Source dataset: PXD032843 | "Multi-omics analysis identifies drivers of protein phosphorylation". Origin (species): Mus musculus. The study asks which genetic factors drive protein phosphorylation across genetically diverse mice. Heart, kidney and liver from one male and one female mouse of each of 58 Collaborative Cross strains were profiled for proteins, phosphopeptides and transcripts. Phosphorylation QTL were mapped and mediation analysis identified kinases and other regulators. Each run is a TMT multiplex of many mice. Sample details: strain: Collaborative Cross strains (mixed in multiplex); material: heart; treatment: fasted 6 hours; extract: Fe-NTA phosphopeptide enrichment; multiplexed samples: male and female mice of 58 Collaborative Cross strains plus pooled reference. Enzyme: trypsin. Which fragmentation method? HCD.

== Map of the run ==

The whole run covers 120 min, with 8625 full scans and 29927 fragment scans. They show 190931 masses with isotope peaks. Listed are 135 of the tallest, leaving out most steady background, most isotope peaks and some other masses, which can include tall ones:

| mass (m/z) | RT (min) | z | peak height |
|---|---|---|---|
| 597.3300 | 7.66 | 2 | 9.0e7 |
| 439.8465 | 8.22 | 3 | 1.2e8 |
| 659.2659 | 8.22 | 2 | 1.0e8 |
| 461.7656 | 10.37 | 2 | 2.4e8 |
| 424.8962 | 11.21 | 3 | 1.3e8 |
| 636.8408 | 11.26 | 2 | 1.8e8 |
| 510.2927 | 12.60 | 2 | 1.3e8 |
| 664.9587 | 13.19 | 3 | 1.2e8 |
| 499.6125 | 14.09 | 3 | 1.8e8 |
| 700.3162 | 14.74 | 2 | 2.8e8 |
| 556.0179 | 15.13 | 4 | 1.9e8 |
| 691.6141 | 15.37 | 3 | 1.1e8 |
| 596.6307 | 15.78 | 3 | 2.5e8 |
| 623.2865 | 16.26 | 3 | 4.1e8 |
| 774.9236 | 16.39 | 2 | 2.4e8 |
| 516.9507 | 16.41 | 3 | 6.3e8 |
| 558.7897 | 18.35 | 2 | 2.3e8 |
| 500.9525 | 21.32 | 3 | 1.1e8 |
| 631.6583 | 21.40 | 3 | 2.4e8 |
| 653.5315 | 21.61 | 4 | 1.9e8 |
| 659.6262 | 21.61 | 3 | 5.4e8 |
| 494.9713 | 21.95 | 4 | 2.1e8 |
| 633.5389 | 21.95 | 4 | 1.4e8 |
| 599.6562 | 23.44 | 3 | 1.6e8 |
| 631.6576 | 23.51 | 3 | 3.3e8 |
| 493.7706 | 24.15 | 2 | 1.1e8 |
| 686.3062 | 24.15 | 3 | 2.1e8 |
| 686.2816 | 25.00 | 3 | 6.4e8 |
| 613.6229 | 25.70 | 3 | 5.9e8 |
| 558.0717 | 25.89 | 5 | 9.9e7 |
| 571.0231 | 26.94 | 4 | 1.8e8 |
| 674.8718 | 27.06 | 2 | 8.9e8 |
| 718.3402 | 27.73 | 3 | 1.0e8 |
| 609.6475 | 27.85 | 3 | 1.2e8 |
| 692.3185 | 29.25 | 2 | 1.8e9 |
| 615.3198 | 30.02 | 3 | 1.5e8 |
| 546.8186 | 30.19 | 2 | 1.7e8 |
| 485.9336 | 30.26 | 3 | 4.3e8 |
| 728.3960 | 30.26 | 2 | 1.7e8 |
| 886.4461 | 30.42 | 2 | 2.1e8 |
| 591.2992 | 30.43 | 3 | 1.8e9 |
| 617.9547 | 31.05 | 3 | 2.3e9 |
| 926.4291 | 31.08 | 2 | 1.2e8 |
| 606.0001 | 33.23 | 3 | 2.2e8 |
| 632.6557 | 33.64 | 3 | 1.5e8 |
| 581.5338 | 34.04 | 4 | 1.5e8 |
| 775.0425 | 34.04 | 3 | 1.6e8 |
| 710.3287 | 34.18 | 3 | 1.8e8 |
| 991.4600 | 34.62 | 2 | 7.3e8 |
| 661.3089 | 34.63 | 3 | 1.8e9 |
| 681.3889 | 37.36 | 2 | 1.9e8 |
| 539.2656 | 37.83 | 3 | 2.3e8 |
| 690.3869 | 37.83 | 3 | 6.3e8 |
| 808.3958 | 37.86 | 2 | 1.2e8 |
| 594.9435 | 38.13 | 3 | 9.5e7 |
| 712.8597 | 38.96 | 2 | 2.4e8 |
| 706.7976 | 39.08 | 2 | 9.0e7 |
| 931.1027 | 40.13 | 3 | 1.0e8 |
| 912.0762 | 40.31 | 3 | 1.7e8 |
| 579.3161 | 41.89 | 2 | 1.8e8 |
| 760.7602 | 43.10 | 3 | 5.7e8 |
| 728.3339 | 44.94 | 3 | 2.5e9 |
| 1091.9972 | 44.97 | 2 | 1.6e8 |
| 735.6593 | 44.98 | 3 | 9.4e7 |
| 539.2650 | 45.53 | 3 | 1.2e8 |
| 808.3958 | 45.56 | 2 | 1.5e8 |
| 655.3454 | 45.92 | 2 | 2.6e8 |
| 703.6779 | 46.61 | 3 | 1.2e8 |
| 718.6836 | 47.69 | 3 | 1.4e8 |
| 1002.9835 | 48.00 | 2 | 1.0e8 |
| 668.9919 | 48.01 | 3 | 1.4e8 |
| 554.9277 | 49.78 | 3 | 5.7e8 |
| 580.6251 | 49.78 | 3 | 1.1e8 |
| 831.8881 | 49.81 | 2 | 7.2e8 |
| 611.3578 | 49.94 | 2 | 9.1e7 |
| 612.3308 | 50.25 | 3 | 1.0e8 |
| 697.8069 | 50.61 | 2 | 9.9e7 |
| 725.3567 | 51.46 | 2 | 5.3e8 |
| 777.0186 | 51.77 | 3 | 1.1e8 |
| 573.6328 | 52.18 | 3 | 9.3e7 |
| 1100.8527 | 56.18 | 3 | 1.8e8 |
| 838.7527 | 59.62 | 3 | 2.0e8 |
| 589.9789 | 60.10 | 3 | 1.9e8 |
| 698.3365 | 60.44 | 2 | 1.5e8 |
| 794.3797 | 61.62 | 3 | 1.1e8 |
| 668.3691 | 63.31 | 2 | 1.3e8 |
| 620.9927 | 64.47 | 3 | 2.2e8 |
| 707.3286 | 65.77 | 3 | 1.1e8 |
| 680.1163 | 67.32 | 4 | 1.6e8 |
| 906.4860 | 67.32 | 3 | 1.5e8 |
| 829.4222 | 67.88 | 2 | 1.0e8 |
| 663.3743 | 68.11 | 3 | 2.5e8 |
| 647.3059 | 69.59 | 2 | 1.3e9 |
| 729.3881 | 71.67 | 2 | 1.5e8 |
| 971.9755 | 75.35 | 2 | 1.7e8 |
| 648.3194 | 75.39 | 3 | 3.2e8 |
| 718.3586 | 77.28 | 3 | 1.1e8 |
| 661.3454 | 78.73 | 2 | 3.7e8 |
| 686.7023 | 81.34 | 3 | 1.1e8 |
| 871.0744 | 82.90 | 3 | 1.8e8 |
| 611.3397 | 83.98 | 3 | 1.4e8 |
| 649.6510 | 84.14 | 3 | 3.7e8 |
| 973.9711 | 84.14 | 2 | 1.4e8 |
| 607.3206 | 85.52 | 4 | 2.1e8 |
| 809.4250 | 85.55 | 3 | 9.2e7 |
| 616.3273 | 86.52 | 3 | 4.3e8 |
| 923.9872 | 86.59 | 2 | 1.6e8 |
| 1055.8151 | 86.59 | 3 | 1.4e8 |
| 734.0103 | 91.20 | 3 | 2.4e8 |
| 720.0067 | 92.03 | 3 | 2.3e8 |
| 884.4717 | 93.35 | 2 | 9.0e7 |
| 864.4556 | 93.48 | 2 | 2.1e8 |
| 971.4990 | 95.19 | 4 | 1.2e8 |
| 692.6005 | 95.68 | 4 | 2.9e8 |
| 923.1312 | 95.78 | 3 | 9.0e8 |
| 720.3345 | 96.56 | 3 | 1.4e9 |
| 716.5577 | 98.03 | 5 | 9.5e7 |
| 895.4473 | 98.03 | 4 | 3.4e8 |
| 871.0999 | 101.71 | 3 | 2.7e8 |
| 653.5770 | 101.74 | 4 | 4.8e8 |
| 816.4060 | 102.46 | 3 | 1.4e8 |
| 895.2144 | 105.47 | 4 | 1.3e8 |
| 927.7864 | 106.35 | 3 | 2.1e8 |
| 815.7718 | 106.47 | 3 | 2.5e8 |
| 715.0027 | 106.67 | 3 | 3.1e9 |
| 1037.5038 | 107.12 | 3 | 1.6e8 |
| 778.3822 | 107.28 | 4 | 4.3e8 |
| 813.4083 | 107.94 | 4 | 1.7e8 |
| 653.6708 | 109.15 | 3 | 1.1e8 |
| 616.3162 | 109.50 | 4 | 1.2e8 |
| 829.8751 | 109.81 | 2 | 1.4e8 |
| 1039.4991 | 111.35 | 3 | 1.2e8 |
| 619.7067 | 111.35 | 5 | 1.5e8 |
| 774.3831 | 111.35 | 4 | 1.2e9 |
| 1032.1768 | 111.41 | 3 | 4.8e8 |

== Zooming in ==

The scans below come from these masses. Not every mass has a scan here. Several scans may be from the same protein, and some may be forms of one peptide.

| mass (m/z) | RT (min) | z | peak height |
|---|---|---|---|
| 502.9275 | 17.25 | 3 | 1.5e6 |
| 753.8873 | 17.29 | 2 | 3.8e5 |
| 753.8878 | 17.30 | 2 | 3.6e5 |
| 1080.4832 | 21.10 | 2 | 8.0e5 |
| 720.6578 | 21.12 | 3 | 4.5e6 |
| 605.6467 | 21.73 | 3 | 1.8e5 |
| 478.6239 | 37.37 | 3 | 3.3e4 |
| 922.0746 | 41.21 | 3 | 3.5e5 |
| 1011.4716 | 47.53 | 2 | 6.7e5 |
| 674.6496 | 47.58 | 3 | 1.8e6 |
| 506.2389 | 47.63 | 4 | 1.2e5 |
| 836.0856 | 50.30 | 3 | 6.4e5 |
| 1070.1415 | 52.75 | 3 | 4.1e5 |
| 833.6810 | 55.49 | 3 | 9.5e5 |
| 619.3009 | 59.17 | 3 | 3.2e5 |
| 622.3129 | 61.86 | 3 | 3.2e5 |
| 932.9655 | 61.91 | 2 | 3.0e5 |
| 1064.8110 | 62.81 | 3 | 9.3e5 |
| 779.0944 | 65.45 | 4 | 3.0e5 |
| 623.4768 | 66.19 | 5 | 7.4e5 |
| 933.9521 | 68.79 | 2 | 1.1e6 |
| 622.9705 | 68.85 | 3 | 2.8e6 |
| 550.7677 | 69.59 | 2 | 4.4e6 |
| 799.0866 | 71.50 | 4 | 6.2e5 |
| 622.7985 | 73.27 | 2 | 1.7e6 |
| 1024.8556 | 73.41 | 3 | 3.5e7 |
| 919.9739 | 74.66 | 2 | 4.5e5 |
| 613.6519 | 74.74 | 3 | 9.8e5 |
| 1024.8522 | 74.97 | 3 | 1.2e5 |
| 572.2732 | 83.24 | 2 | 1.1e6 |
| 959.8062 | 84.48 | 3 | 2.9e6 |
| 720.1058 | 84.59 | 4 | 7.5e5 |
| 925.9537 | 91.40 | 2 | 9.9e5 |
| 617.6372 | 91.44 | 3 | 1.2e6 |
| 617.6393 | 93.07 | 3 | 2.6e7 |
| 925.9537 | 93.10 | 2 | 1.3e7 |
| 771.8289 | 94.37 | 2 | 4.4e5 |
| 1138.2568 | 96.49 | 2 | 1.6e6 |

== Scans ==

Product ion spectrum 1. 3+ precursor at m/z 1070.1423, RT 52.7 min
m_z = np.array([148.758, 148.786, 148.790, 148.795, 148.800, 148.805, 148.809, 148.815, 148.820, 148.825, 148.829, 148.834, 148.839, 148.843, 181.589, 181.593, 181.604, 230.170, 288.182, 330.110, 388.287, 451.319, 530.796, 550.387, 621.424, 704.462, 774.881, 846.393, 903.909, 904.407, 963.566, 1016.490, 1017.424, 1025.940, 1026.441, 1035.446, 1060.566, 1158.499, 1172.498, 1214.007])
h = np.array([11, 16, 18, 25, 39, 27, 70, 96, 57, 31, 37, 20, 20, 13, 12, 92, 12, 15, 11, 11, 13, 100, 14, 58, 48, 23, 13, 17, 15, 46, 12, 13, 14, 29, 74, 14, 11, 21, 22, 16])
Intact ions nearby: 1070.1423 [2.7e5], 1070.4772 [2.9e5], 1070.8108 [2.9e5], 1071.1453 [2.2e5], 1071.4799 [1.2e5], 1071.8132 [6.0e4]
Best match: [+304.2071]-NRPGYVS[+79.9663]EEEEDDEDYEM[+15.9949]AVK[+304.2071]
ID confidence: 90%
Close rivals: none close
From: E3 SUMO-protein ligase RanBP2 (Ranbp2, Q9ERU9)
Fragment annotation: 288.182 -> b2²⁺; 451.319 -> y1; 550.387 -> y2; 621.424 -> y3; 704.462 -> y4-CH4SO; 846.393 -> b12-H3PO4²⁺; 903.909 -> b13-H3PO4²⁺; 1017.424 -> b14²⁺; 1025.940 -> y14²⁺; 1060.566 -> y6

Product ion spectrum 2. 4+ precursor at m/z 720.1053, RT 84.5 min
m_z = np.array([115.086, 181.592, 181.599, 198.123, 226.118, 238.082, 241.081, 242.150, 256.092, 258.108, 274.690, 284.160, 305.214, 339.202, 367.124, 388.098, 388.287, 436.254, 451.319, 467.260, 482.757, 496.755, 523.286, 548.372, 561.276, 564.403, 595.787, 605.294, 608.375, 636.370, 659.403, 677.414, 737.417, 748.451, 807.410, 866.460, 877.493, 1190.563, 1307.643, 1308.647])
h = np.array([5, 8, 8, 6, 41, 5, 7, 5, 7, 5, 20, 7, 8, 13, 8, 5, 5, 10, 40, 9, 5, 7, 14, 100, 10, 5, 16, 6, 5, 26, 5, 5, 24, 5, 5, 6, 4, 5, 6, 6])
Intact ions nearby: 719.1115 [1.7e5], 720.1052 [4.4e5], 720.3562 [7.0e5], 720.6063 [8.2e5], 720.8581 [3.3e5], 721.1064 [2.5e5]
Best match: [+304.2071]-MSLTES[+79.9663]GESVPQIQEEAEPK[+304.2071]
ID confidence: 95%
Close rivals: none close
From: Peptidase inhibitor 16 (Pi16, Q9ET66)
Fragment annotation: 198.123 -> PQ-CO internal; 226.118 -> PQ internal; 242.150 -> QI internal; 258.108 -> QE internal; 274.690 -> y2²⁺; 284.160 -> SVP internal; 305.214 -> tag ion; 339.202 -> PQI internal; 436.254 -> b1; 451.319 -> y1; 467.260 -> PQIQ internal; 523.286 -> b2; 548.372 -> y2; 608.375 -> a3; 636.370 -> b3; 659.403 -> y3-H2O; 677.414 -> y3; 737.417 -> b4; 748.451 -> y4; 866.460 -> b5; 877.493 -> y5; 1307.643 -> b10-H3PO4; 1308.647 -> b10-H3PO4 isotope

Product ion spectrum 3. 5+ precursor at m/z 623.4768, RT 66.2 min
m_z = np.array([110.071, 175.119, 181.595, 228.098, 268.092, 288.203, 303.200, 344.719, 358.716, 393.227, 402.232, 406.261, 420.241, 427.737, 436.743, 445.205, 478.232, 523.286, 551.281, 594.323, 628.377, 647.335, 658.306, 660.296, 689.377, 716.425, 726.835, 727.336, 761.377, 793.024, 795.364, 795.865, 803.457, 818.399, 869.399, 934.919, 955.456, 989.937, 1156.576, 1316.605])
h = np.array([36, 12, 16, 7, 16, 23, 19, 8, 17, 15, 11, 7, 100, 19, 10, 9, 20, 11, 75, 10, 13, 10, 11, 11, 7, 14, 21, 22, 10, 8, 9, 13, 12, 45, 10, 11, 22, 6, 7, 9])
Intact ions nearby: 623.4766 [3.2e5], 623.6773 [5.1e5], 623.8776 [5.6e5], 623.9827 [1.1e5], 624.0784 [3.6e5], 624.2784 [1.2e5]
Best match: [+304.2071]-DMATS[+79.9663]DIQMFHHC[+57.0215]SIHGNTEELR
ID confidence: 55%
Close rivals: [+304.2071]-DMAT[+79.9663]SDIQMFHHC[+57.0215]SIHGNTEELR - 40%
Localization is not certain.
From: Alpha-sarcoglycan (Sgca, P82350)
Fragment annotation (best match): 110.071 -> H immonium; 175.119 -> y1; 288.203 -> y2; 420.241 -> b1; 478.232 -> y8²⁺; 523.286 -> a2; 551.281 -> b2; 594.323 -> a3; 647.335 -> y5; 658.306 -> y11²⁺; 726.835 -> y12²⁺; 727.336 -> y12²⁺ isotope; 761.377 -> y6; 795.364 -> y13²⁺; 795.865 -> y13²⁺ isotope; 818.399 -> y7; 955.456 -> y8; 989.937 -> y16-NH3²⁺

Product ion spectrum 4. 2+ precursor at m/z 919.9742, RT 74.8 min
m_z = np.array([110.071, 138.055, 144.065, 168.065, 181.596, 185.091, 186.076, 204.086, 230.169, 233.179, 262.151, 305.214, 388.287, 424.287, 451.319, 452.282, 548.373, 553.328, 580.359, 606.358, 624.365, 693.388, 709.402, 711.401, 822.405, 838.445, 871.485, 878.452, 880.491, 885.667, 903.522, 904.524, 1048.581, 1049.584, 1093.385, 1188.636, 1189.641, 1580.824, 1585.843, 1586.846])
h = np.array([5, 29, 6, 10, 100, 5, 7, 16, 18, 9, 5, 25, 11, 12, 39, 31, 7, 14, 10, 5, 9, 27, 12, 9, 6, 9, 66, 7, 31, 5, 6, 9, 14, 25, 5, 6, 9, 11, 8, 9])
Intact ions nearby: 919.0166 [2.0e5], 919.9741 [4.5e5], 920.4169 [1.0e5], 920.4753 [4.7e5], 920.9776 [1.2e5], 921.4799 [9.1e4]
Best match: [+304.2071]-FTAS[+79.9663]PLEEEK[+304.2071]
ID confidence: 99%
Close rivals: none close
From: Biliverdin reductase A (Blvra, Q9CY64)
Fragment annotation: 305.214 -> tag ion; 424.287 -> a1; 451.319 -> y1; 452.282 -> b1; 553.328 -> b2; 580.359 -> y2; 606.358 -> b3-H2O; 624.365 -> b3; 693.388 -> b4-H3PO4; 709.402 -> y3; 838.445 -> y4; 903.522 -> b6-H3PO4; 1048.581 -> y6; 1188.636 -> y8-H3PO4

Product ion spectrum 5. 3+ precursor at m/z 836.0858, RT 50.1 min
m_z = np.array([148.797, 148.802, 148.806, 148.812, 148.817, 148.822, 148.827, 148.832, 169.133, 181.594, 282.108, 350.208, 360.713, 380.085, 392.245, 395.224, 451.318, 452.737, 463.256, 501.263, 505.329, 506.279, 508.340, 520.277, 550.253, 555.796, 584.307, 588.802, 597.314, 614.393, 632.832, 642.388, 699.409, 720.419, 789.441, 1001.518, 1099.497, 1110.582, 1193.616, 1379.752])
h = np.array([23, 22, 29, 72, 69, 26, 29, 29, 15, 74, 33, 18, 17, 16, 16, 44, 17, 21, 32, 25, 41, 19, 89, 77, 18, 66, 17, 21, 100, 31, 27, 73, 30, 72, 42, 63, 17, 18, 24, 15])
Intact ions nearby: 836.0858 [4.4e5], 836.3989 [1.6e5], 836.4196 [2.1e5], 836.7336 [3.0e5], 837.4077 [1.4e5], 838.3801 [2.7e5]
Best match: [+304.2071]-SLHGPENATPVPDS[+79.9663]PDGK[+304.2071]
ID confidence: 99%
Close rivals: none close
From: Tyrosine-protein phosphatase non-receptor type 12 (Ptpn12, P35831)
Fragment annotation: 350.208 -> b4²⁺; 360.713 -> y4²⁺; 380.085 -> PDS[+79.9663] internal; 392.245 -> b1; 395.224 -> y5-H3PO4²⁺; 451.318 -> y1; 452.737 -> y6-H3PO4²⁺; 463.256 -> b6²⁺; 501.263 -> y7-H3PO4²⁺; 505.329 -> b2; 508.340 -> y2; 520.277 -> b7²⁺; 550.253 -> y7²⁺; 555.796 -> b8²⁺; 597.314 -> b9-H2O²⁺; 614.393 -> a3; 642.388 -> b3; 699.409 -> b4; 720.419 -> y4; 789.441 -> y5-H3PO4; 1001.518 -> y7-H3PO4; 1099.497 -> y7; 1110.582 -> b8; 1193.616 -> b9-H2O

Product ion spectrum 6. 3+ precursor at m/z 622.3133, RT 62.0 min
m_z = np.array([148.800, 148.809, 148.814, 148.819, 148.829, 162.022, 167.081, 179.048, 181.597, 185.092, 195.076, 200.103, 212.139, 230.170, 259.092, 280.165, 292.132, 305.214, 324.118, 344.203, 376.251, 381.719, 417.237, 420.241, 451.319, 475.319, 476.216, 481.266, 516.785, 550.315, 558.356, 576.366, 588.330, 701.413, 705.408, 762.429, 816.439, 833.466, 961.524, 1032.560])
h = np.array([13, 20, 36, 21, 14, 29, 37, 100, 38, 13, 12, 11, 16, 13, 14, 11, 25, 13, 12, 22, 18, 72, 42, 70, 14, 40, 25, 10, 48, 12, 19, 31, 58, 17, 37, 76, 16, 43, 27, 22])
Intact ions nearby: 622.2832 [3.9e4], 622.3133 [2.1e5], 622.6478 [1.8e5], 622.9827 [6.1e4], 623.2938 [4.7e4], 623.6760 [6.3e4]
Best match: [+304.2071]-AVTEGAQAVEEPSIC[+57.0215]
ID confidence: 99%
Close rivals: none close
From: NADH-ubiquinone oxidoreductase 75 kDa subunit, mitochondrial (Ndufs1, Q91VD9)
Fragment annotation: 179.048 -> y1; 292.132 -> y2; 305.214 -> tag ion; 376.251 -> b1; 475.319 -> b2; 476.216 -> y4; 558.356 -> b3-H2O; 576.366 -> b3; 705.408 -> b4; 762.429 -> b5; 833.466 -> b6; 961.524 -> b7; 1032.560 -> b8

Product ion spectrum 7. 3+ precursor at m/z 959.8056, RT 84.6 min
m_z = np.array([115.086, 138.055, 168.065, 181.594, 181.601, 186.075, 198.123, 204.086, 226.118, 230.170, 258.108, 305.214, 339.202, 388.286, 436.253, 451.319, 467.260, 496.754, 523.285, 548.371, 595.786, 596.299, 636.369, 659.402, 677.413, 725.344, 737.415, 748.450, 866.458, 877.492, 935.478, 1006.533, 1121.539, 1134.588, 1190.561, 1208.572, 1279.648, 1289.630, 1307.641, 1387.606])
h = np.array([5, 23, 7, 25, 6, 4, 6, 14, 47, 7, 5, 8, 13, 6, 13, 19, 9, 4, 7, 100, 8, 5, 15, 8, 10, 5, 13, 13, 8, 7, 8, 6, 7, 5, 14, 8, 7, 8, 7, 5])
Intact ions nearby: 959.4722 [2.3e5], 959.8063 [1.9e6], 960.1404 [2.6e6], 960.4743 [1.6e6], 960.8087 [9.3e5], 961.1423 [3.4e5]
Same neutral mass as scan 2, at another charge and at about the same time. The peaks in common include that scan's b3, b4, b5, y1, y2, y3, y4 and y5.
Best match: [+304.2071]-MSLTES[+79.9663]GESVPQIQEEAEPK[+304.2071]
ID confidence: 95%
Close rivals: none close
From: Peptidase inhibitor 16 (Pi16, Q9ET66)
Fragment annotation: 198.123 -> PQ-CO internal; 226.118 -> PQ internal; 258.108 -> QE internal; 305.214 -> tag ion; 339.202 -> PQI internal; 436.253 -> b1; 451.319 -> y1; 467.260 -> PQIQ internal; 523.285 -> b2; 548.371 -> y2; 596.299 -> PQIQE internal; 636.369 -> b3; 659.402 -> y3-H2O; 677.413 -> y3; 725.344 -> PQIQEE internal; 737.415 -> b4; 748.450 -> y4; 866.458 -> b5; 877.492 -> y5; 935.478 -> b6-H3PO4; 1006.533 -> y6; 1134.588 -> y7; 1208.572 -> b9-H3PO4; 1307.641 -> b10-H3PO4; 1387.606 -> b10-H2O

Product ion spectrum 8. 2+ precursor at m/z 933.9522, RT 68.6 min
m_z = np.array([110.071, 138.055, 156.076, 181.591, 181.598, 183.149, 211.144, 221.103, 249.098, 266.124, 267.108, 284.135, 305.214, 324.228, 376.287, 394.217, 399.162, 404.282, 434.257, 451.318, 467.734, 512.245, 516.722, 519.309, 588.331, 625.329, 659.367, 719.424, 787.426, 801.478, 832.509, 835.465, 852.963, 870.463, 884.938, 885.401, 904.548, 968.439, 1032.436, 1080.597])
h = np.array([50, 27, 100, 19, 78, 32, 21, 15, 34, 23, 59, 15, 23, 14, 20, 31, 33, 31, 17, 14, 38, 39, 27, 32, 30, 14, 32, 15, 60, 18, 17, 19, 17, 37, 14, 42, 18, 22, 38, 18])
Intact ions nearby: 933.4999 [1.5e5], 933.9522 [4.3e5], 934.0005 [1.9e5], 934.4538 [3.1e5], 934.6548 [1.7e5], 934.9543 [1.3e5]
Best match: [+304.2071]-VDS[+79.9663]AQM[+15.9949]PLILDQH
ID confidence: 99%
Close rivals: none close
From: Alpha-sarcoglycan (Sgca, P82350)
Fragment annotation: 110.071 -> H immonium; 156.076 -> y1; 183.149 -> PL-CO internal; 211.144 -> PL internal; 266.124 -> y2-H2O; 267.108 -> y2-NH3; 284.135 -> y2; 305.214 -> tag ion; 324.228 -> PLI internal; 376.287 -> a1; 399.162 -> y3; 404.282 -> b1; 512.245 -> y4; 519.309 -> b2; 588.331 -> b3-H3PO4; 625.329 -> y5; 659.367 -> b4-H3PO4; 787.426 -> b5-H3PO4; 835.465 -> y7; 885.401 -> b5; 968.439 -> b6-CH4SO; 1032.436 -> b6

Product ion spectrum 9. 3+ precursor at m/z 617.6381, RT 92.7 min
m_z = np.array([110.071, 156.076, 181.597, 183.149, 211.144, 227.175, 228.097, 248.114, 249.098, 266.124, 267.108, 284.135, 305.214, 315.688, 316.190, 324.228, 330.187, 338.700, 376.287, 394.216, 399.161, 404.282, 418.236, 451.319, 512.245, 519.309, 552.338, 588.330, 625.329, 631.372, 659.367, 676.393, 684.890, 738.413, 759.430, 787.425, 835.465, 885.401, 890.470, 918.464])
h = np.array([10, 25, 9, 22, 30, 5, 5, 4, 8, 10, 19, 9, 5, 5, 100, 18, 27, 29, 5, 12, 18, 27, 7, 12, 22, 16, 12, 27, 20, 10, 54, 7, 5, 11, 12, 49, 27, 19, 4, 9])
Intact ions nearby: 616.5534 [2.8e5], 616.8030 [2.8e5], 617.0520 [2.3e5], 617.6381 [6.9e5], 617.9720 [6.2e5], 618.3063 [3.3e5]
Against scan 8, the neutral mass is about 16.00 Da lighter. Recurring here: that scan's b2, b5, y1, y2, y3, y4, y5 and y7.
Best match: [+304.2071]-VDS[+79.9663]AQMPLILDQH
ID confidence: 99%
Close rivals: none close
From: Alpha-sarcoglycan (Sgca, P82350)
Fragment annotation: 110.071 -> H immonium; 156.076 -> y1; 183.149 -> PL-CO internal; 211.144 -> PL internal; 227.175 -> LI internal; 248.114 -> y4-NH3²⁺; 266.124 -> y2-H2O; 267.108 -> y2-NH3; 284.135 -> y2; 305.214 -> tag ion; 324.228 -> PLI internal; 376.287 -> a1; 399.161 -> y3; 404.282 -> b1; 418.236 -> y7²⁺; 512.245 -> y4; 519.309 -> b2; 552.338 -> PLILD internal; 588.330 -> b3-H3PO4; 625.329 -> y5; 659.367 -> b4-H3PO4; 738.413 -> y6; 787.425 -> b5-H3PO4; 835.465 -> y7; 885.401 -> b5; 918.464 -> b6-H3PO4

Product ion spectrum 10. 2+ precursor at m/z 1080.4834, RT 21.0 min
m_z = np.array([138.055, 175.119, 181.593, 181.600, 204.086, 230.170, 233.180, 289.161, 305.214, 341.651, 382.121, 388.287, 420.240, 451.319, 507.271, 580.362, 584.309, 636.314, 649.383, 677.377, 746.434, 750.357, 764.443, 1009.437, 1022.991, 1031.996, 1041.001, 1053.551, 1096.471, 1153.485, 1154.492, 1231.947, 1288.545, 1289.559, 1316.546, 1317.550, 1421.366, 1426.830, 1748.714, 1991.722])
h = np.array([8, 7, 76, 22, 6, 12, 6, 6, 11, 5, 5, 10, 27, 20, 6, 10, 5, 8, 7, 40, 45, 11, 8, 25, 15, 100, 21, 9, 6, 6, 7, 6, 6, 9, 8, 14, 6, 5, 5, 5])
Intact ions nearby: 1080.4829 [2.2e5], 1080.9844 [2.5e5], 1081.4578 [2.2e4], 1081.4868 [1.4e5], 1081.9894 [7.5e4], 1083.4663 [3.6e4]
Best match: [+304.2071]-DSENSGDSGYPS[+79.9663]EK[+304.2071]
ID confidence: 99%
Close rivals: none close
From: Eukaryotic elongation factor 2 kinase (Eef2k, O08796)
Fragment annotation: 305.214 -> tag ion; 420.240 -> b1; 451.319 -> y1; 507.271 -> b2; 580.362 -> y2; 636.314 -> b3; 649.383 -> y3-H3PO4; 746.434 -> y4-H3PO4; 750.357 -> b4; 1009.437 -> b7; 1053.551 -> y7-H3PO4; 1096.471 -> b8; 1153.485 -> b9; 1154.492 -> b9 isotope; 1316.546 -> b10

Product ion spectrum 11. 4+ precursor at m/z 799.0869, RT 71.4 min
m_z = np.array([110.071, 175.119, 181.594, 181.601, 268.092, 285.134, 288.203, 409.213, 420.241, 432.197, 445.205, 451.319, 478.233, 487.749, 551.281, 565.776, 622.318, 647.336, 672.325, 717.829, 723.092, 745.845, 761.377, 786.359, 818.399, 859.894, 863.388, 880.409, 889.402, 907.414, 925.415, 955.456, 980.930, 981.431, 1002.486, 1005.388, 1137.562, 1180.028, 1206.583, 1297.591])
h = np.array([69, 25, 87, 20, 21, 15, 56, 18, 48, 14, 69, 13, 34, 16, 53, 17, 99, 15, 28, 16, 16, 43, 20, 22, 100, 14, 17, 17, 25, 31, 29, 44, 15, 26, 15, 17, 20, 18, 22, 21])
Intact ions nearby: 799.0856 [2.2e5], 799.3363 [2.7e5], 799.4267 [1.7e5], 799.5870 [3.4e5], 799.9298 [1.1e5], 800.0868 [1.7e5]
Best match: [+304.2071]-DMATS[+79.9663]DIQMFHHC[+57.0215]S[+79.9663]IHGNTEELR
ID confidence: 75%
Close rivals: [+304.2071]-DMAT[+79.9663]SDIQMFHHC[+57.0215]S[+79.9663]IHGNTEELR - 25%
Localization is not certain.
From: Alpha-sarcoglycan (Sgca, P82350)
Fragment annotation (best match): 110.071 -> H immonium; 175.119 -> y1; 285.134 -> FH internal; 288.203 -> y2; 420.241 -> b1; 478.233 -> y8²⁺; 551.281 -> b2; 622.318 -> b3; 647.336 -> y5; 717.829 -> y12-H3PO4²⁺; 761.377 -> y6; 786.359 -> y13-H3PO4²⁺; 818.399 -> y7; 859.894 -> y14-H3PO4²⁺; 907.414 -> b6-H3PO4; 925.415 -> y15-H3PO4²⁺; 955.456 -> y8; 1005.388 -> b6; 1137.562 -> y10-H3PO4; 1297.591 -> y11-H3PO4

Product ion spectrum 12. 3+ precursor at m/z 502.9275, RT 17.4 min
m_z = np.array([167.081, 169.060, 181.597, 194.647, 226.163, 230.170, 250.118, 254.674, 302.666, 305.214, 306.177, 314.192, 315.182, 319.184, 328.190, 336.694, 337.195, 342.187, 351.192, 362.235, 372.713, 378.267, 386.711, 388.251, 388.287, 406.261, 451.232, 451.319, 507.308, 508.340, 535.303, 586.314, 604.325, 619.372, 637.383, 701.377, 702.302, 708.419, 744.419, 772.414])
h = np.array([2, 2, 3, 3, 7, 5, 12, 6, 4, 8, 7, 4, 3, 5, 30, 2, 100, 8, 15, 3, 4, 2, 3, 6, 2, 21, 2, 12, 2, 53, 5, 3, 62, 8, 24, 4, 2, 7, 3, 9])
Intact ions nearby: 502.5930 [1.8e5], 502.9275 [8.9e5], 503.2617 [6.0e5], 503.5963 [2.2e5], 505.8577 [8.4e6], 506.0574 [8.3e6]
Best match: [+304.2071]-TES[+79.9663]PAEGK[+304.2071]
ID confidence: 99%
Close rivals: none close
From: Matrin-3 (Matr3, Q8K310)
Fragment annotation: 226.163 -> y1²⁺; 254.674 -> y2²⁺; 305.214 -> tag ion; 378.267 -> a1; 406.261 -> b1; 451.319 -> y1; 507.308 -> a2; 508.340 -> y2; 535.303 -> b2; 604.325 -> b3-H3PO4; 619.372 -> y3-H2O; 637.383 -> y3; 701.377 -> b4-H3PO4; 702.302 -> b3; 708.419 -> y4; 772.414 -> b5-H3PO4

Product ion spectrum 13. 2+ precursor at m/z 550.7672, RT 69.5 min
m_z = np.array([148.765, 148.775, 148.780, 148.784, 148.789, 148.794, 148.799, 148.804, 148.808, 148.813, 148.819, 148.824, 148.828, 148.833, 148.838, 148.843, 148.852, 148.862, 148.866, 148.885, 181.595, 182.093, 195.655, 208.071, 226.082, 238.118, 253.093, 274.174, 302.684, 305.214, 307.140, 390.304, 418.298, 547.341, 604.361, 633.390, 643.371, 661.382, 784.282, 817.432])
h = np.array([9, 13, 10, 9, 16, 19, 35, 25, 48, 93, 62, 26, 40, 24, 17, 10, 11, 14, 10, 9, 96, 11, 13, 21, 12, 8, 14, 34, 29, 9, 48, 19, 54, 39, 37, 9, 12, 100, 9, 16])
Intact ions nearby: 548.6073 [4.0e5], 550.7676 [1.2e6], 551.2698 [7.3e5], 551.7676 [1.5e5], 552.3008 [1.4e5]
Best match: unknown

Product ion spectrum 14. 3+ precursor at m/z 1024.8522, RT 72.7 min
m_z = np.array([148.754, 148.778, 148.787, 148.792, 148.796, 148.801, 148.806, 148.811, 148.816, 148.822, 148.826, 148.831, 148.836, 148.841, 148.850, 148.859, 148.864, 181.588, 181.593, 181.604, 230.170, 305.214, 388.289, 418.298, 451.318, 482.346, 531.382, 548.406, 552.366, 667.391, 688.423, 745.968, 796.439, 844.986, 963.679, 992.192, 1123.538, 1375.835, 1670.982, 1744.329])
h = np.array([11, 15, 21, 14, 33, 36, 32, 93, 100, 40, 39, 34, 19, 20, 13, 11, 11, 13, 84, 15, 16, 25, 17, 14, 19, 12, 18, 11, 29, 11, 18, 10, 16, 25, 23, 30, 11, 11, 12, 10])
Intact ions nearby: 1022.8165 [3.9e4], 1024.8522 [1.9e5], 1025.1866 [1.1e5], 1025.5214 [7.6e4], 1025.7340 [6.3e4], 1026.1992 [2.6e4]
Best match: [+304.2071]-LLK[+304.2071]PGEEPSEYT[+79.9663]DEEDTK[+304.2071]
ID confidence: 80%
Close rivals: [+304.2071]-LLK[+304.2071]PGEEPSEY[+79.9663]TDEEDTK[+304.2071] - 15%
Localization is not certain.
From: Membrane-associated progesterone receptor component 2 (Pgrmc2, Q80UU9)
Fragment annotation (best match): 305.214 -> tag ion; 418.298 -> b1; 451.318 -> y1; 482.346 -> b3²⁺; 531.382 -> b2; 552.366 -> y2; 667.391 -> y3; 688.423 -> b7²⁺; 796.439 -> y4; 844.986 -> b10²⁺; 963.679 -> b3; 992.192 -> precursor-H3PO4³⁺; 1123.538 -> y7-H3PO4; 1375.835 -> b7

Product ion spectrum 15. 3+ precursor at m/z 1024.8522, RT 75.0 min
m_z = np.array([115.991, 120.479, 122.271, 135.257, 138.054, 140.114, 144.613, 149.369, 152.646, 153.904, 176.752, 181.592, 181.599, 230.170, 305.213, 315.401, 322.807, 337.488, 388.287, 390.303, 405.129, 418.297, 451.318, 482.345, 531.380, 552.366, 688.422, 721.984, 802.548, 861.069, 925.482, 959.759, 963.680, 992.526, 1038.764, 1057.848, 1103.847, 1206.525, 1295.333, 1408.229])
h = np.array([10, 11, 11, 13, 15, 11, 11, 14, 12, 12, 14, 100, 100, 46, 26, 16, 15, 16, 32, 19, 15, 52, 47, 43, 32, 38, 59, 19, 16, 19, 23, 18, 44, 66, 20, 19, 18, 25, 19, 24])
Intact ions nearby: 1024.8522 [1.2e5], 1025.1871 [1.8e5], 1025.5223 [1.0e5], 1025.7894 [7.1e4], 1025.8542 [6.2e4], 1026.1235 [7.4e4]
Best match: [+304.2071]-LLK[+304.2071]PGEEPSEY[+79.9663]TDEEDTK[+304.2071]
ID confidence: 35%
Close rivals: [+304.2071]-LLK[+304.2071]PGEEPSEYT[+79.9663]DEEDTK[+304.2071] - 25%; [+304.2071]-LLK[+304.2071]PGEEPS[+79.9663]EYTDEEDTK[+304.2071] - 25%
Localization is not certain.
From: Membrane-associated progesterone receptor component 2 (Pgrmc2, Q80UU9)
Fragment annotation (best match): 305.213 -> tag ion; 390.303 -> a1; 418.297 -> b1; 451.318 -> y1; 482.345 -> b3²⁺; 531.380 -> b2; 552.366 -> y2; 688.422 -> b7²⁺; 925.482 -> y5; 963.680 -> b3

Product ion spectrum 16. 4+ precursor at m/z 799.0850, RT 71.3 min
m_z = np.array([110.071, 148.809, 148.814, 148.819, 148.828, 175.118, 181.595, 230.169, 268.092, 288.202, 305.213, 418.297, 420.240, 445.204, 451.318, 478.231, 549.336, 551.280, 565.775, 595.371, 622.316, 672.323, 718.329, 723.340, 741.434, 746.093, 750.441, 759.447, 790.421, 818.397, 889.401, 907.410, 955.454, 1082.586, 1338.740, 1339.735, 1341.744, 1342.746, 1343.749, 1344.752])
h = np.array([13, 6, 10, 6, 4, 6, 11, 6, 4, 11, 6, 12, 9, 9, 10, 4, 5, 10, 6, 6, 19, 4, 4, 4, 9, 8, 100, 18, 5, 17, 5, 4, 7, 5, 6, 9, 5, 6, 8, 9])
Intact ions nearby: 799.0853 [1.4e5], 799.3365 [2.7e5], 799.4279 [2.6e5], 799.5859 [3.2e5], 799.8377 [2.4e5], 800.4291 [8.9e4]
Best match: [+304.2071]-DMATS[+79.9663]DIQMFHHC[+57.0215]S[+79.9663]IHGNTEELR
ID confidence: 65%
Close rivals: [+304.2071]-DMAT[+79.9663]SDIQMFHHC[+57.0215]S[+79.9663]IHGNTEELR - 25%
Localization is not certain.
From: Alpha-sarcoglycan (Sgca, P82350)
Fragment annotation (best match): 110.071 -> H immonium; 175.118 -> y1; 288.202 -> y2; 305.213 -> tag ion; 420.240 -> b1; 478.231 -> y8²⁺; 551.280 -> b2; 622.316 -> b3; 818.397 -> y7; 907.410 -> b6-H3PO4; 955.454 -> y8

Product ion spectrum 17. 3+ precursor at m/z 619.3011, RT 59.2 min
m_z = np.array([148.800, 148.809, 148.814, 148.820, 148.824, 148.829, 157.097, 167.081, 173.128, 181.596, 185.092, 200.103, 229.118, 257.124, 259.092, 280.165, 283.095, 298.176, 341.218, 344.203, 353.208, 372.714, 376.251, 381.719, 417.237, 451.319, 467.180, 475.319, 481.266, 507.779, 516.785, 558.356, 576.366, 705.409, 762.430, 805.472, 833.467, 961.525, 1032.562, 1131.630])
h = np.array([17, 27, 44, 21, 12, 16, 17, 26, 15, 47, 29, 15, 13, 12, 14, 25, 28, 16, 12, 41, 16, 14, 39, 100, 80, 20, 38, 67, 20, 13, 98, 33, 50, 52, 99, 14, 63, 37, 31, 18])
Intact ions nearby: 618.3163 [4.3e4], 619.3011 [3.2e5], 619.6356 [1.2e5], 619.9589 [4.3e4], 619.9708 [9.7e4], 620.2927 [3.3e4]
Relative to scan 6, this peptide measures about 9.04 Da lighter. Shared peaks include that scan's b1, b2, b3, b4, b5, b6, b7 and b8. Shifted by that mass: scan 6's y2 to 283.095, y4 to 467.180.
Best match: [+304.2071]-AVTEGAQAVEEPSIC[+47.9847]
ID confidence: 70%
Close rivals: none close
From: NADH-ubiquinone oxidoreductase 75 kDa subunit, mitochondrial (Ndufs1, Q91VD9), if the peptide is right
Fragment annotation: 157.097 -> PS-CO internal; 167.081 -> PS-H2O internal; 185.092 -> PS internal; 200.103 -> AQ internal; 229.118 -> VE internal; 257.124 -> GAQ internal; 259.092 -> EE internal; 280.165 -> PSI-H2O internal; 283.095 -> y2; 298.176 -> PSI internal; 376.251 -> b1; 467.180 -> y4; 475.319 -> b2; 558.356 -> b3-H2O; 576.366 -> b3; 705.409 -> b4; 762.430 -> b5; 805.472 -> a6; 833.467 -> b6; 961.525 -> b7; 1032.562 -> b8; 1131.630 -> b9

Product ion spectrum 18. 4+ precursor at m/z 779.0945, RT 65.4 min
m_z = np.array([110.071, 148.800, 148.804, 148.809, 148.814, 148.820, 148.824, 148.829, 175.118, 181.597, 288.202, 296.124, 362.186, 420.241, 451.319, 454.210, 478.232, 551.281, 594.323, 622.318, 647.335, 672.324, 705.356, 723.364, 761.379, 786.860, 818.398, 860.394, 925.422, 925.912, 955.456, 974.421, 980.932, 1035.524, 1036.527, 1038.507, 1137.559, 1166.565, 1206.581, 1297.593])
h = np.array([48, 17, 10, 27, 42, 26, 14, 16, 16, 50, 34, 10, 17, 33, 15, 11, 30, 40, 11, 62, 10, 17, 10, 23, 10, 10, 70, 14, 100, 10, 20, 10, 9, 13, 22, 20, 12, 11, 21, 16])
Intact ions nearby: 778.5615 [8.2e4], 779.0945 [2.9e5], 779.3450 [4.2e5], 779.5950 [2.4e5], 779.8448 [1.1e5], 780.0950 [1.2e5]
Best match: [+304.2071]-DMATSDIQMFHHC[+57.0215]S[+79.9663]IHGNTEELR
ID confidence: 99%
Close rivals: none close
From: Alpha-sarcoglycan (Sgca, P82350)
Fragment annotation: 110.071 -> H immonium; 175.118 -> y1; 288.202 -> y2; 420.241 -> b1; 478.232 -> y8²⁺; 551.281 -> b2; 594.323 -> a3; 622.318 -> b3; 647.335 -> y5; 705.356 -> b4-H2O; 723.364 -> b4; 761.379 -> y6; 818.398 -> y7; 925.422 -> b6; 955.456 -> y8; 1038.507 -> b7; 1137.559 -> y10-H3PO4; 1166.565 -> b8

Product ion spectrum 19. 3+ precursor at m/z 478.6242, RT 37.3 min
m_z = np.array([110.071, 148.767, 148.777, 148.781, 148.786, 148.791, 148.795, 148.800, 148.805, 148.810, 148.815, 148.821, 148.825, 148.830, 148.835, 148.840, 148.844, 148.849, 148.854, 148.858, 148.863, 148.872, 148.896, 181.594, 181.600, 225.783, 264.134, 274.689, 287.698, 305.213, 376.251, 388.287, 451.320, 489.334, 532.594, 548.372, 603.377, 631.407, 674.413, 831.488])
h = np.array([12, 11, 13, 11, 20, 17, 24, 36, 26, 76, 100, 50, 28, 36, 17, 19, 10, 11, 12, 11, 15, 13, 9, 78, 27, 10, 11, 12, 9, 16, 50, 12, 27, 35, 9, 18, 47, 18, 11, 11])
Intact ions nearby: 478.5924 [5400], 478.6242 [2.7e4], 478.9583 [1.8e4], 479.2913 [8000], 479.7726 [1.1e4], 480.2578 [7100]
Best match: [+304.2071]-LAANPDPK[+304.2071]
ID confidence: 45%
Close rivals: [+304.2071]-LANAPDPK[+304.2071] - 5%
These differ by one swap of neighbours.
From: Elongin-A (Eloa, Q8CB77), if the peptide is right
Fragment annotation (best match): 274.689 -> y2²⁺; 305.213 -> tag ion; 451.320 -> y1; 489.334 -> b2; 548.372 -> y2; 674.413 -> b4

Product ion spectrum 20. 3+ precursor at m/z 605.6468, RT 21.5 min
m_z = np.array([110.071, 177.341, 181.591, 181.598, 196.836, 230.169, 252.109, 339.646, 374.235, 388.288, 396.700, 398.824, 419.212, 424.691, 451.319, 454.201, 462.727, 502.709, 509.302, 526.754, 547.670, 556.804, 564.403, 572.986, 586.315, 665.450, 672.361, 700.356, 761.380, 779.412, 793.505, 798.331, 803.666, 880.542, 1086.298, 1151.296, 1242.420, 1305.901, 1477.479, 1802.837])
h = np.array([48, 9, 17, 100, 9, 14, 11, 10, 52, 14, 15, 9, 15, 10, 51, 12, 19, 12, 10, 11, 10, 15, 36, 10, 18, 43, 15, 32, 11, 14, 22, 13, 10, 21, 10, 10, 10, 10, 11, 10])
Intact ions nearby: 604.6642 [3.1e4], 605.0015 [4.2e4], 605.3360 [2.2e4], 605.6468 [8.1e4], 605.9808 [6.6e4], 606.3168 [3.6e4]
Best match: [+304.2071]-S[+79.9663]PDNHSQTLK[+304.2071]
ID confidence: 99%
Close rivals: none close
From: Tyrosine-protein phosphatase non-receptor type 12 (Ptpn12, P35831)
Fragment annotation: 110.071 -> H immonium; 252.109 -> NH internal; 419.212 -> b5-H3PO4²⁺; 451.319 -> y1; 454.201 -> HSQT internal; 462.727 -> b6-H3PO4²⁺; 502.709 -> b6-H2O²⁺; 509.302 -> y6²⁺; 526.754 -> b7-H3PO4²⁺; 564.403 -> y2; 572.986 -> precursor-H3PO4³⁺; 586.315 -> b3-H3PO4; 665.450 -> y3; 672.361 -> y9²⁺; 700.356 -> b4-H3PO4; 793.505 -> y4; 798.331 -> b4; 880.542 -> y5

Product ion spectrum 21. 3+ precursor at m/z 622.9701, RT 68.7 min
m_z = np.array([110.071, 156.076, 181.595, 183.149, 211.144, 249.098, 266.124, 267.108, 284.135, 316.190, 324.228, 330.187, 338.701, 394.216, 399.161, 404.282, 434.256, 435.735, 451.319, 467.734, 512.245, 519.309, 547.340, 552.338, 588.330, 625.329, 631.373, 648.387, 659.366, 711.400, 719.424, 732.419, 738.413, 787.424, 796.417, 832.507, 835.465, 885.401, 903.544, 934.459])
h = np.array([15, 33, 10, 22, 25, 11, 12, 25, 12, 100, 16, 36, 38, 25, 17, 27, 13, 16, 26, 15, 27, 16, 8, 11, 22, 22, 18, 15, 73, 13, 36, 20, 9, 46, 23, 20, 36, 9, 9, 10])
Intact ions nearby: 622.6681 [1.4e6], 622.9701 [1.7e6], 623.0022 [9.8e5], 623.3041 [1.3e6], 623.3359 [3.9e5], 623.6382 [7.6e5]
The same neutral mass as scan 8, in a different charge state and at about the same time. Recurring here: scan 8's b2, b5, y1, y2, y3, y4, y5 and y7.
Best match: [+304.2071]-VDS[+79.9663]AQM[+15.9949]PLILDQH
ID confidence: 99%
Close rivals: none close
From: Alpha-sarcoglycan (Sgca, P82350)
Fragment annotation: 110.071 -> H immonium; 156.076 -> y1; 183.149 -> PL-CO internal; 211.144 -> PL internal; 266.124 -> y2-H2O; 267.108 -> y2-NH3; 284.135 -> y2; 324.228 -> PLI internal; 399.161 -> y3; 404.282 -> b1; 512.245 -> y4; 519.309 -> b2; 552.338 -> PLILD internal; 588.330 -> b3-H3PO4; 625.329 -> y5; 659.366 -> b4-H3PO4; 738.413 -> y6; 787.424 -> b5-H3PO4; 835.465 -> y7; 885.401 -> b5; 934.459 -> b6-H3PO4

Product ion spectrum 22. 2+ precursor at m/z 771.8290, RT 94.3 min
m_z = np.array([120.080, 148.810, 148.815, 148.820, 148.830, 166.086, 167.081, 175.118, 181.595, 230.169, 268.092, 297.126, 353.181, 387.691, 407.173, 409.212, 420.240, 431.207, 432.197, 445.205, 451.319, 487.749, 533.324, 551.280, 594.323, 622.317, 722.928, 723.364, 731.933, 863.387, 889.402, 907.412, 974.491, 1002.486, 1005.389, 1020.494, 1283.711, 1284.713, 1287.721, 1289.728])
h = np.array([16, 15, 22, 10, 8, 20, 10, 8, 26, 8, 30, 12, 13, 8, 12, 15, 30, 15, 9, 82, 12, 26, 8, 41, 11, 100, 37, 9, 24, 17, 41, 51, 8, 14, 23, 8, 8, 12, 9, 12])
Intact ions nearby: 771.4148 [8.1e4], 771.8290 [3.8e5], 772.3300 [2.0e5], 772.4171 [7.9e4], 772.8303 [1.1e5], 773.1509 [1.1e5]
Compared with scan 18, the neutral mass is about 1570.71 Da lighter. The peaks in common include scan 18's b1, b2, b3 and b4.
Best match: [+304.2071]-DMATS[+79.9663]DIQMF
ID confidence: 98%
Close rivals: none close
From: Alpha-sarcoglycan (Sgca, P82350)
Fragment annotation: 120.080 -> F immonium; 166.086 -> y1; 297.126 -> y2; 407.173 -> y3-H2O; 420.240 -> b1; 551.280 -> b2; 594.323 -> a3; 622.317 -> b3; 723.364 -> b4; 907.412 -> b6-H3PO4; 1005.389 -> b6; 1020.494 -> b7-H3PO4

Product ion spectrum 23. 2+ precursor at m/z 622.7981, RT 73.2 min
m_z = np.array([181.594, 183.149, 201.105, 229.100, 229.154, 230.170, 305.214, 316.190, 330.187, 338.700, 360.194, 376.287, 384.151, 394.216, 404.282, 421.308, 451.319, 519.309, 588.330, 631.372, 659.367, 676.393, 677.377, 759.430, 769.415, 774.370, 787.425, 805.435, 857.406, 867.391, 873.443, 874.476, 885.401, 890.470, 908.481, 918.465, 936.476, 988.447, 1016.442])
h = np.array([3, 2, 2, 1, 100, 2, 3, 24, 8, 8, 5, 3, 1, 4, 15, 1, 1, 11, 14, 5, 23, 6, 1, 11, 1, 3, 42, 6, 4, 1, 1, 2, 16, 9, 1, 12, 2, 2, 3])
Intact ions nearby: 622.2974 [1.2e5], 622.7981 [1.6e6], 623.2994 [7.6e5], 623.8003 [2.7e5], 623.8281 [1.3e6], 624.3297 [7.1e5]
Against scan 9, the neutral mass is about 606.31 Da lighter. Shared peaks include scan 9's b1, b2 and b5. Shifted by that mass: that scan's y7 to 229.154 (y2 here).
Best match: [+304.2071]-VDS[+79.9663]AQMPL
ID confidence: 99%
Close rivals: none close
From: Alpha-sarcoglycan (Sgca, P82350)
Fragment annotation: 201.105 -> MP-CO internal; 229.100 -> MP internal; 229.154 -> y2; 305.214 -> tag ion; 360.194 -> y3; 376.287 -> a1; 404.282 -> b1; 519.309 -> b2; 588.330 -> b3-H3PO4; 659.367 -> b4-H3PO4; 787.425 -> b5-H3PO4; 857.406 -> a5; 867.391 -> b5-H2O; 885.401 -> b5; 918.465 -> b6-H3PO4; 988.447 -> a6; 1016.442 -> b6

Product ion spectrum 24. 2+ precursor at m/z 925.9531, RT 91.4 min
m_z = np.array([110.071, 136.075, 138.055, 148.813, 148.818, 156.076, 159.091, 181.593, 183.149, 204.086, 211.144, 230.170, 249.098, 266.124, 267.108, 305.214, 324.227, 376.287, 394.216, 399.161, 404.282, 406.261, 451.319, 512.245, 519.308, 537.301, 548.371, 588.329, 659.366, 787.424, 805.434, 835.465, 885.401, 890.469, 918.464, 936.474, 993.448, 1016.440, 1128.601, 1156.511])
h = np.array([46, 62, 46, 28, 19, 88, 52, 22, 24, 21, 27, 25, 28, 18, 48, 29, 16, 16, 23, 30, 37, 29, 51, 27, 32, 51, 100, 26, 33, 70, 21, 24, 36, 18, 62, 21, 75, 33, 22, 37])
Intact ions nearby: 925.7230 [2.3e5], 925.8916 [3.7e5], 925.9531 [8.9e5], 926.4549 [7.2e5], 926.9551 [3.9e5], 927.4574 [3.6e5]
The same neutral mass as scan 9, at another charge. Recurring here: scan 9's b1, b2, b5, y1, y3, y4 and y7.
Best match: [+304.2071]-VDS[+79.9663]AQMPLILDQH
ID confidence: 99%
Close rivals: none close
From: Alpha-sarcoglycan (Sgca, P82350)
Fragment annotation: 110.071 -> H immonium; 156.076 -> y1; 183.149 -> PL-CO internal; 211.144 -> PL internal; 266.124 -> y2-H2O; 267.108 -> y2-NH3; 305.214 -> tag ion; 324.227 -> PLI internal; 376.287 -> a1; 399.161 -> y3; 404.282 -> b1; 512.245 -> y4; 519.308 -> b2; 588.329 -> b3-H3PO4; 659.366 -> b4-H3PO4; 787.424 -> b5-H3PO4; 835.465 -> y7; 885.401 -> b5; 918.464 -> b6-H3PO4; 1016.440 -> b6; 1128.601 -> b8-H3PO4

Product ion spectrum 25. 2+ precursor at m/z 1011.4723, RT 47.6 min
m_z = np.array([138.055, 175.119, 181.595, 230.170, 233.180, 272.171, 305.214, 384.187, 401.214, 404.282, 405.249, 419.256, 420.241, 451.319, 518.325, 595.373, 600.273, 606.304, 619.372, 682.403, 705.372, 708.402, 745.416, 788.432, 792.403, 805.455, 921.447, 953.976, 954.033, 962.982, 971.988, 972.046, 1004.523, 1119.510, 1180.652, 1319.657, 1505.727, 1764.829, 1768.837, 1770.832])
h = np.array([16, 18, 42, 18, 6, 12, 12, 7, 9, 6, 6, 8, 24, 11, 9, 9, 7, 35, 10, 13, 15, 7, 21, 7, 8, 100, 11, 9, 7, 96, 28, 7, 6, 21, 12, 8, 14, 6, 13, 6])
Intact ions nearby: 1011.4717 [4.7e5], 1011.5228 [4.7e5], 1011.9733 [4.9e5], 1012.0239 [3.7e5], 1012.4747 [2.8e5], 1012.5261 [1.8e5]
Best match: [+304.2071]-DADVSEES[+79.9663]PPPLPER
ID confidence: 99%
Close rivals: none close
From: Tyrosine-protein phosphatase non-receptor type 12 (Ptpn12, P35831)
Fragment annotation: 175.119 -> y1; 305.214 -> tag ion; 384.187 -> y3-NH3; 401.214 -> y3; 405.249 -> PPPL internal; 420.241 -> b1; 606.304 -> b3; 705.372 -> b4; 708.402 -> y6; 788.432 -> y7-NH3; 792.403 -> b5; 805.455 -> y7; 921.447 -> b6; 1119.510 -> b8-H3PO4

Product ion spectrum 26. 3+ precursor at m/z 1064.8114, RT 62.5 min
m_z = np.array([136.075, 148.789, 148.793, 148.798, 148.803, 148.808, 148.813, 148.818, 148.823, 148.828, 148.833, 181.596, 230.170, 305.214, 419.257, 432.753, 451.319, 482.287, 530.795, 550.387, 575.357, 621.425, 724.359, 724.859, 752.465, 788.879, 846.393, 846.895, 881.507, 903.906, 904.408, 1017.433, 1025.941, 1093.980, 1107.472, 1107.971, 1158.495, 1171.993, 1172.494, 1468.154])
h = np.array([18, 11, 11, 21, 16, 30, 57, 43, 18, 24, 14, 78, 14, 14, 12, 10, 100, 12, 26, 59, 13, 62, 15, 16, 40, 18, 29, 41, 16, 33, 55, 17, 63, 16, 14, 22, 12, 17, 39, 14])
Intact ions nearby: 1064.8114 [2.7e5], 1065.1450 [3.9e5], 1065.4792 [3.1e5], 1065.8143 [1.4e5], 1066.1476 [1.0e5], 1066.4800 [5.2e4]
Relative to scan 1, the neutral mass is about 15.99 Da lighter. Shared peaks include scan 1's y1, y2 and y3.
Best match: [+304.2071]-NRPGYVS[+79.9663]EEEEDDEDYEMAVK[+304.2071]
ID confidence: 99%
Close rivals: none close
From: E3 SUMO-protein ligase RanBP2 (Ranbp2, Q9ERU9)
Fragment annotation: 136.075 -> Y immonium; 305.214 -> tag ion; 419.257 -> b1; 451.319 -> y1; 530.795 -> b7-H3PO4²⁺; 550.387 -> y2; 575.357 -> b2; 621.425 -> y3; 724.359 -> b10-H3PO4²⁺; 724.859 -> b10-H3PO4²⁺ isotope; 752.465 -> y4; 788.879 -> b11-H3PO4²⁺; 846.393 -> b12-H3PO4²⁺; 846.895 -> b12-H3PO4²⁺ isotope; 881.507 -> y5; 903.906 -> b13-H3PO4²⁺; 904.408 -> b13-H3PO4²⁺ isotope; 1025.941 -> b15-H3PO4²⁺; 1107.472 -> b16-H3PO4²⁺; 1107.971 -> b16-H3PO4²⁺ isotope; 1171.993 -> b17-H3PO4²⁺; 1172.494 -> b17-H3PO4²⁺ isotope

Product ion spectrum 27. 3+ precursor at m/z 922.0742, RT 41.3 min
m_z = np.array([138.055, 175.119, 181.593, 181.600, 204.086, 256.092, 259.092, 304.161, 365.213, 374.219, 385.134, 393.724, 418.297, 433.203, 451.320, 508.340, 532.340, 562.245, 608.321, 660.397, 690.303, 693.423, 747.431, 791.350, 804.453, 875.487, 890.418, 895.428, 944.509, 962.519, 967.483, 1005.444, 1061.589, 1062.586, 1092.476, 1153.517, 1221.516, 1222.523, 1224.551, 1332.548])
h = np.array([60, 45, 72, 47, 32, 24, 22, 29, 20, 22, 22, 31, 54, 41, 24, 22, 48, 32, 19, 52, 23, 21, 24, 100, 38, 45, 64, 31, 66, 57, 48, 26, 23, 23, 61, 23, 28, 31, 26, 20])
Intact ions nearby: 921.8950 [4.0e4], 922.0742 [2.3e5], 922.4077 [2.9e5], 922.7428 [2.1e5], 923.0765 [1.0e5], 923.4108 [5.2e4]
Best match: [+304.2071]-LNQSGASVGT[+79.9663]DEESDVTQEEER
ID confidence: 98%
Close rivals: none close
From: E3 SUMO-protein ligase RanBP2 (Ranbp2, Q9ERU9)
Fragment annotation: 175.119 -> y1; 259.092 -> EE internal; 304.161 -> y2; 418.297 -> b1; 433.203 -> y3; 532.340 -> b2; 562.245 -> y4; 660.397 -> b3; 690.303 -> y5; 747.431 -> b4; 791.350 -> y6; 804.453 -> b5; 875.487 -> b6; 890.418 -> y7; 944.509 -> b7-H2O; 962.519 -> b7; 1005.444 -> y8; 1061.589 -> b8; 1062.586 -> b8 isotope; 1092.476 -> y9; 1221.516 -> y10; 1222.523 -> y10 isotope; 1332.548 -> y11-H2O

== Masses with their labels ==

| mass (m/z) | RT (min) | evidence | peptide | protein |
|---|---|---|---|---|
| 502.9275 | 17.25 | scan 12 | [+304.2071]-TES[+79.9663]PAEGK[+304.2071] | Matr3 |
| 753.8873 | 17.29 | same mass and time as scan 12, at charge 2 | [+304.2071]-TES[+79.9663]PAEGK[+304.2071] | Matr3 |
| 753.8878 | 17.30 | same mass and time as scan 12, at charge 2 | [+304.2071]-TES[+79.9663]PAEGK[+304.2071] | Matr3 |
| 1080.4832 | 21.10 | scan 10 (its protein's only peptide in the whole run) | [+304.2071]-DSENSGDSGYPS[+79.9663]EK[+304.2071] | Eef2k (rests on one peptide) |
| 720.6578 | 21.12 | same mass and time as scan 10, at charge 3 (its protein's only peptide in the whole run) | [+304.2071]-DSENSGDSGYPS[+79.9663]EK[+304.2071] | Eef2k (rests on one peptide) |
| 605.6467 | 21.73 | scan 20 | [+304.2071]-S[+79.9663]PDNHSQTLK[+304.2071] | Ptpn12 |
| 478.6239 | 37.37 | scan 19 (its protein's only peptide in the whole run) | [+304.2071]-LAANPDPK[+304.2071] (only a guess) | Eloa, if the peptide is right (rests on one peptide) |
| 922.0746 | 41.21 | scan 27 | [+304.2071]-LNQSGASVGT[+79.9663]DEESDVTQEEER | Ranbp2 |
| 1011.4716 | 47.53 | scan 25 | [+304.2071]-DADVSEES[+79.9663]PPPLPER | Ptpn12 |
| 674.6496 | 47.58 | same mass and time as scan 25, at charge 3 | [+304.2071]-DADVSEES[+79.9663]PPPLPER | Ptpn12 |
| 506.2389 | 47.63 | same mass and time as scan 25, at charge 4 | [+304.2071]-DADVSEES[+79.9663]PPPLPER | Ptpn12 |
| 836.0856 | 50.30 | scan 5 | [+304.2071]-SLHGPENATPVPDS[+79.9663]PDGK[+304.2071] | Ptpn12 |
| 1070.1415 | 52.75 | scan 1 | [+304.2071]-NRPGYVS[+79.9663]EEEEDDEDYEM[+15.9949]AVK[+304.2071] | Ranbp2 |
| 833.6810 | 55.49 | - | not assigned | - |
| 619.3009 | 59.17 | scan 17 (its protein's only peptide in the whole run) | [+304.2071]-AVTEGAQAVEEPSIC[+47.9847] (uncertain) | Ndufs1, if the peptide is right (rests on one peptide) |
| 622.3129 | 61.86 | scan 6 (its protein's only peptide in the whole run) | [+304.2071]-AVTEGAQAVEEPSIC[+57.0215] | Ndufs1 (rests on one peptide) |
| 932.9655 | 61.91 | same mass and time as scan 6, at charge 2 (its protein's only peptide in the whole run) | [+304.2071]-AVTEGAQAVEEPSIC[+57.0215] | Ndufs1 (rests on one peptide) |
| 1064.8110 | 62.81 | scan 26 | [+304.2071]-NRPGYVS[+79.9663]EEEEDDEDYEMAVK[+304.2071] | Ranbp2 |
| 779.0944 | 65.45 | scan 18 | [+304.2071]-DMATSDIQMFHHC[+57.0215]S[+79.9663]IHGNTEELR | Sgca |
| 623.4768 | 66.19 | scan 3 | [+304.2071]-DMATS[+79.9663]DIQMFHHC[+57.0215]SIHGNTEELR (site uncertain) | Sgca |
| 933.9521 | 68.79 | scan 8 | [+304.2071]-VDS[+79.9663]AQM[+15.9949]PLILDQH | Sgca |
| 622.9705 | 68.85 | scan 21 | [+304.2071]-VDS[+79.9663]AQM[+15.9949]PLILDQH | Sgca |
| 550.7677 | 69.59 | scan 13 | not assigned | - |
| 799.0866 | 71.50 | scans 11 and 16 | [+304.2071]-DMATS[+79.9663]DIQMFHHC[+57.0215]S[+79.9663]IHGNTEELR (site uncertain) | Sgca |
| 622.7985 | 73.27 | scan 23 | [+304.2071]-VDS[+79.9663]AQMPL | Sgca |
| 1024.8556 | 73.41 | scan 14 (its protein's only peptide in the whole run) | [+304.2071]-LLK[+304.2071]PGEEPSEYT[+79.9663]DEEDTK[+304.2071] (site uncertain) | Pgrmc2 (rests on one peptide) |
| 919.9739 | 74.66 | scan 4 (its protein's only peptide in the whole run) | [+304.2071]-FTAS[+79.9663]PLEEEK[+304.2071] | Blvra (rests on one peptide) |
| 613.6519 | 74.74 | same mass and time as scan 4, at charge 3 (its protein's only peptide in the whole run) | [+304.2071]-FTAS[+79.9663]PLEEEK[+304.2071] | Blvra (rests on one peptide) |
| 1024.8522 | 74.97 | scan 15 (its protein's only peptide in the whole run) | [+304.2071]-LLK[+304.2071]PGEEPSEY[+79.9663]TDEEDTK[+304.2071] (site uncertain) | Pgrmc2 (rests on one peptide) |
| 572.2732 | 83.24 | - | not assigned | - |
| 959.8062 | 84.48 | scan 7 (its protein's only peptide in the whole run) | [+304.2071]-MSLTES[+79.9663]GESVPQIQEEAEPK[+304.2071] | Pi16 (rests on one peptide) |
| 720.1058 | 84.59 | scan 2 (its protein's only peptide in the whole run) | [+304.2071]-MSLTES[+79.9663]GESVPQIQEEAEPK[+304.2071] | Pi16 (rests on one peptide) |
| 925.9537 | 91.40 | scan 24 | [+304.2071]-VDS[+79.9663]AQMPLILDQH | Sgca |
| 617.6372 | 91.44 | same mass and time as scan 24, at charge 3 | [+304.2071]-VDS[+79.9663]AQMPLILDQH | Sgca |
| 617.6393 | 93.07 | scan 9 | [+304.2071]-VDS[+79.9663]AQMPLILDQH | Sgca |
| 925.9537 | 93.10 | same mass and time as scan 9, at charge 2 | [+304.2071]-VDS[+79.9663]AQMPLILDQH | Sgca |
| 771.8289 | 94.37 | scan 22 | [+304.2071]-DMATS[+79.9663]DIQMF | Sgca |
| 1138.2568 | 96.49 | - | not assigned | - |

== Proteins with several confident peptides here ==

- Scans 1, 26 and 27: 2 peptides of E3 SUMO-protein ligase RanBP2 (Ranbp2, Q9ERU9). These scans cover residues 2121-2142 and 2499-2519 of its 3053 residues.
- Scans 3, 8, 9, 11, 16, 18, 21, 22, 23 and 24: 4 peptides of Alpha-sarcoglycan (Sgca, P82350). These scans cover residues 323-345 and 375-387 of its 387 residues.
- Scans 5, 20 and 25: 3 peptides of Tyrosine-protein phosphatase non-receptor type 12 (Ptpn12, P35831). These scans cover residues 537-564 and 666-680 of its 775 residues.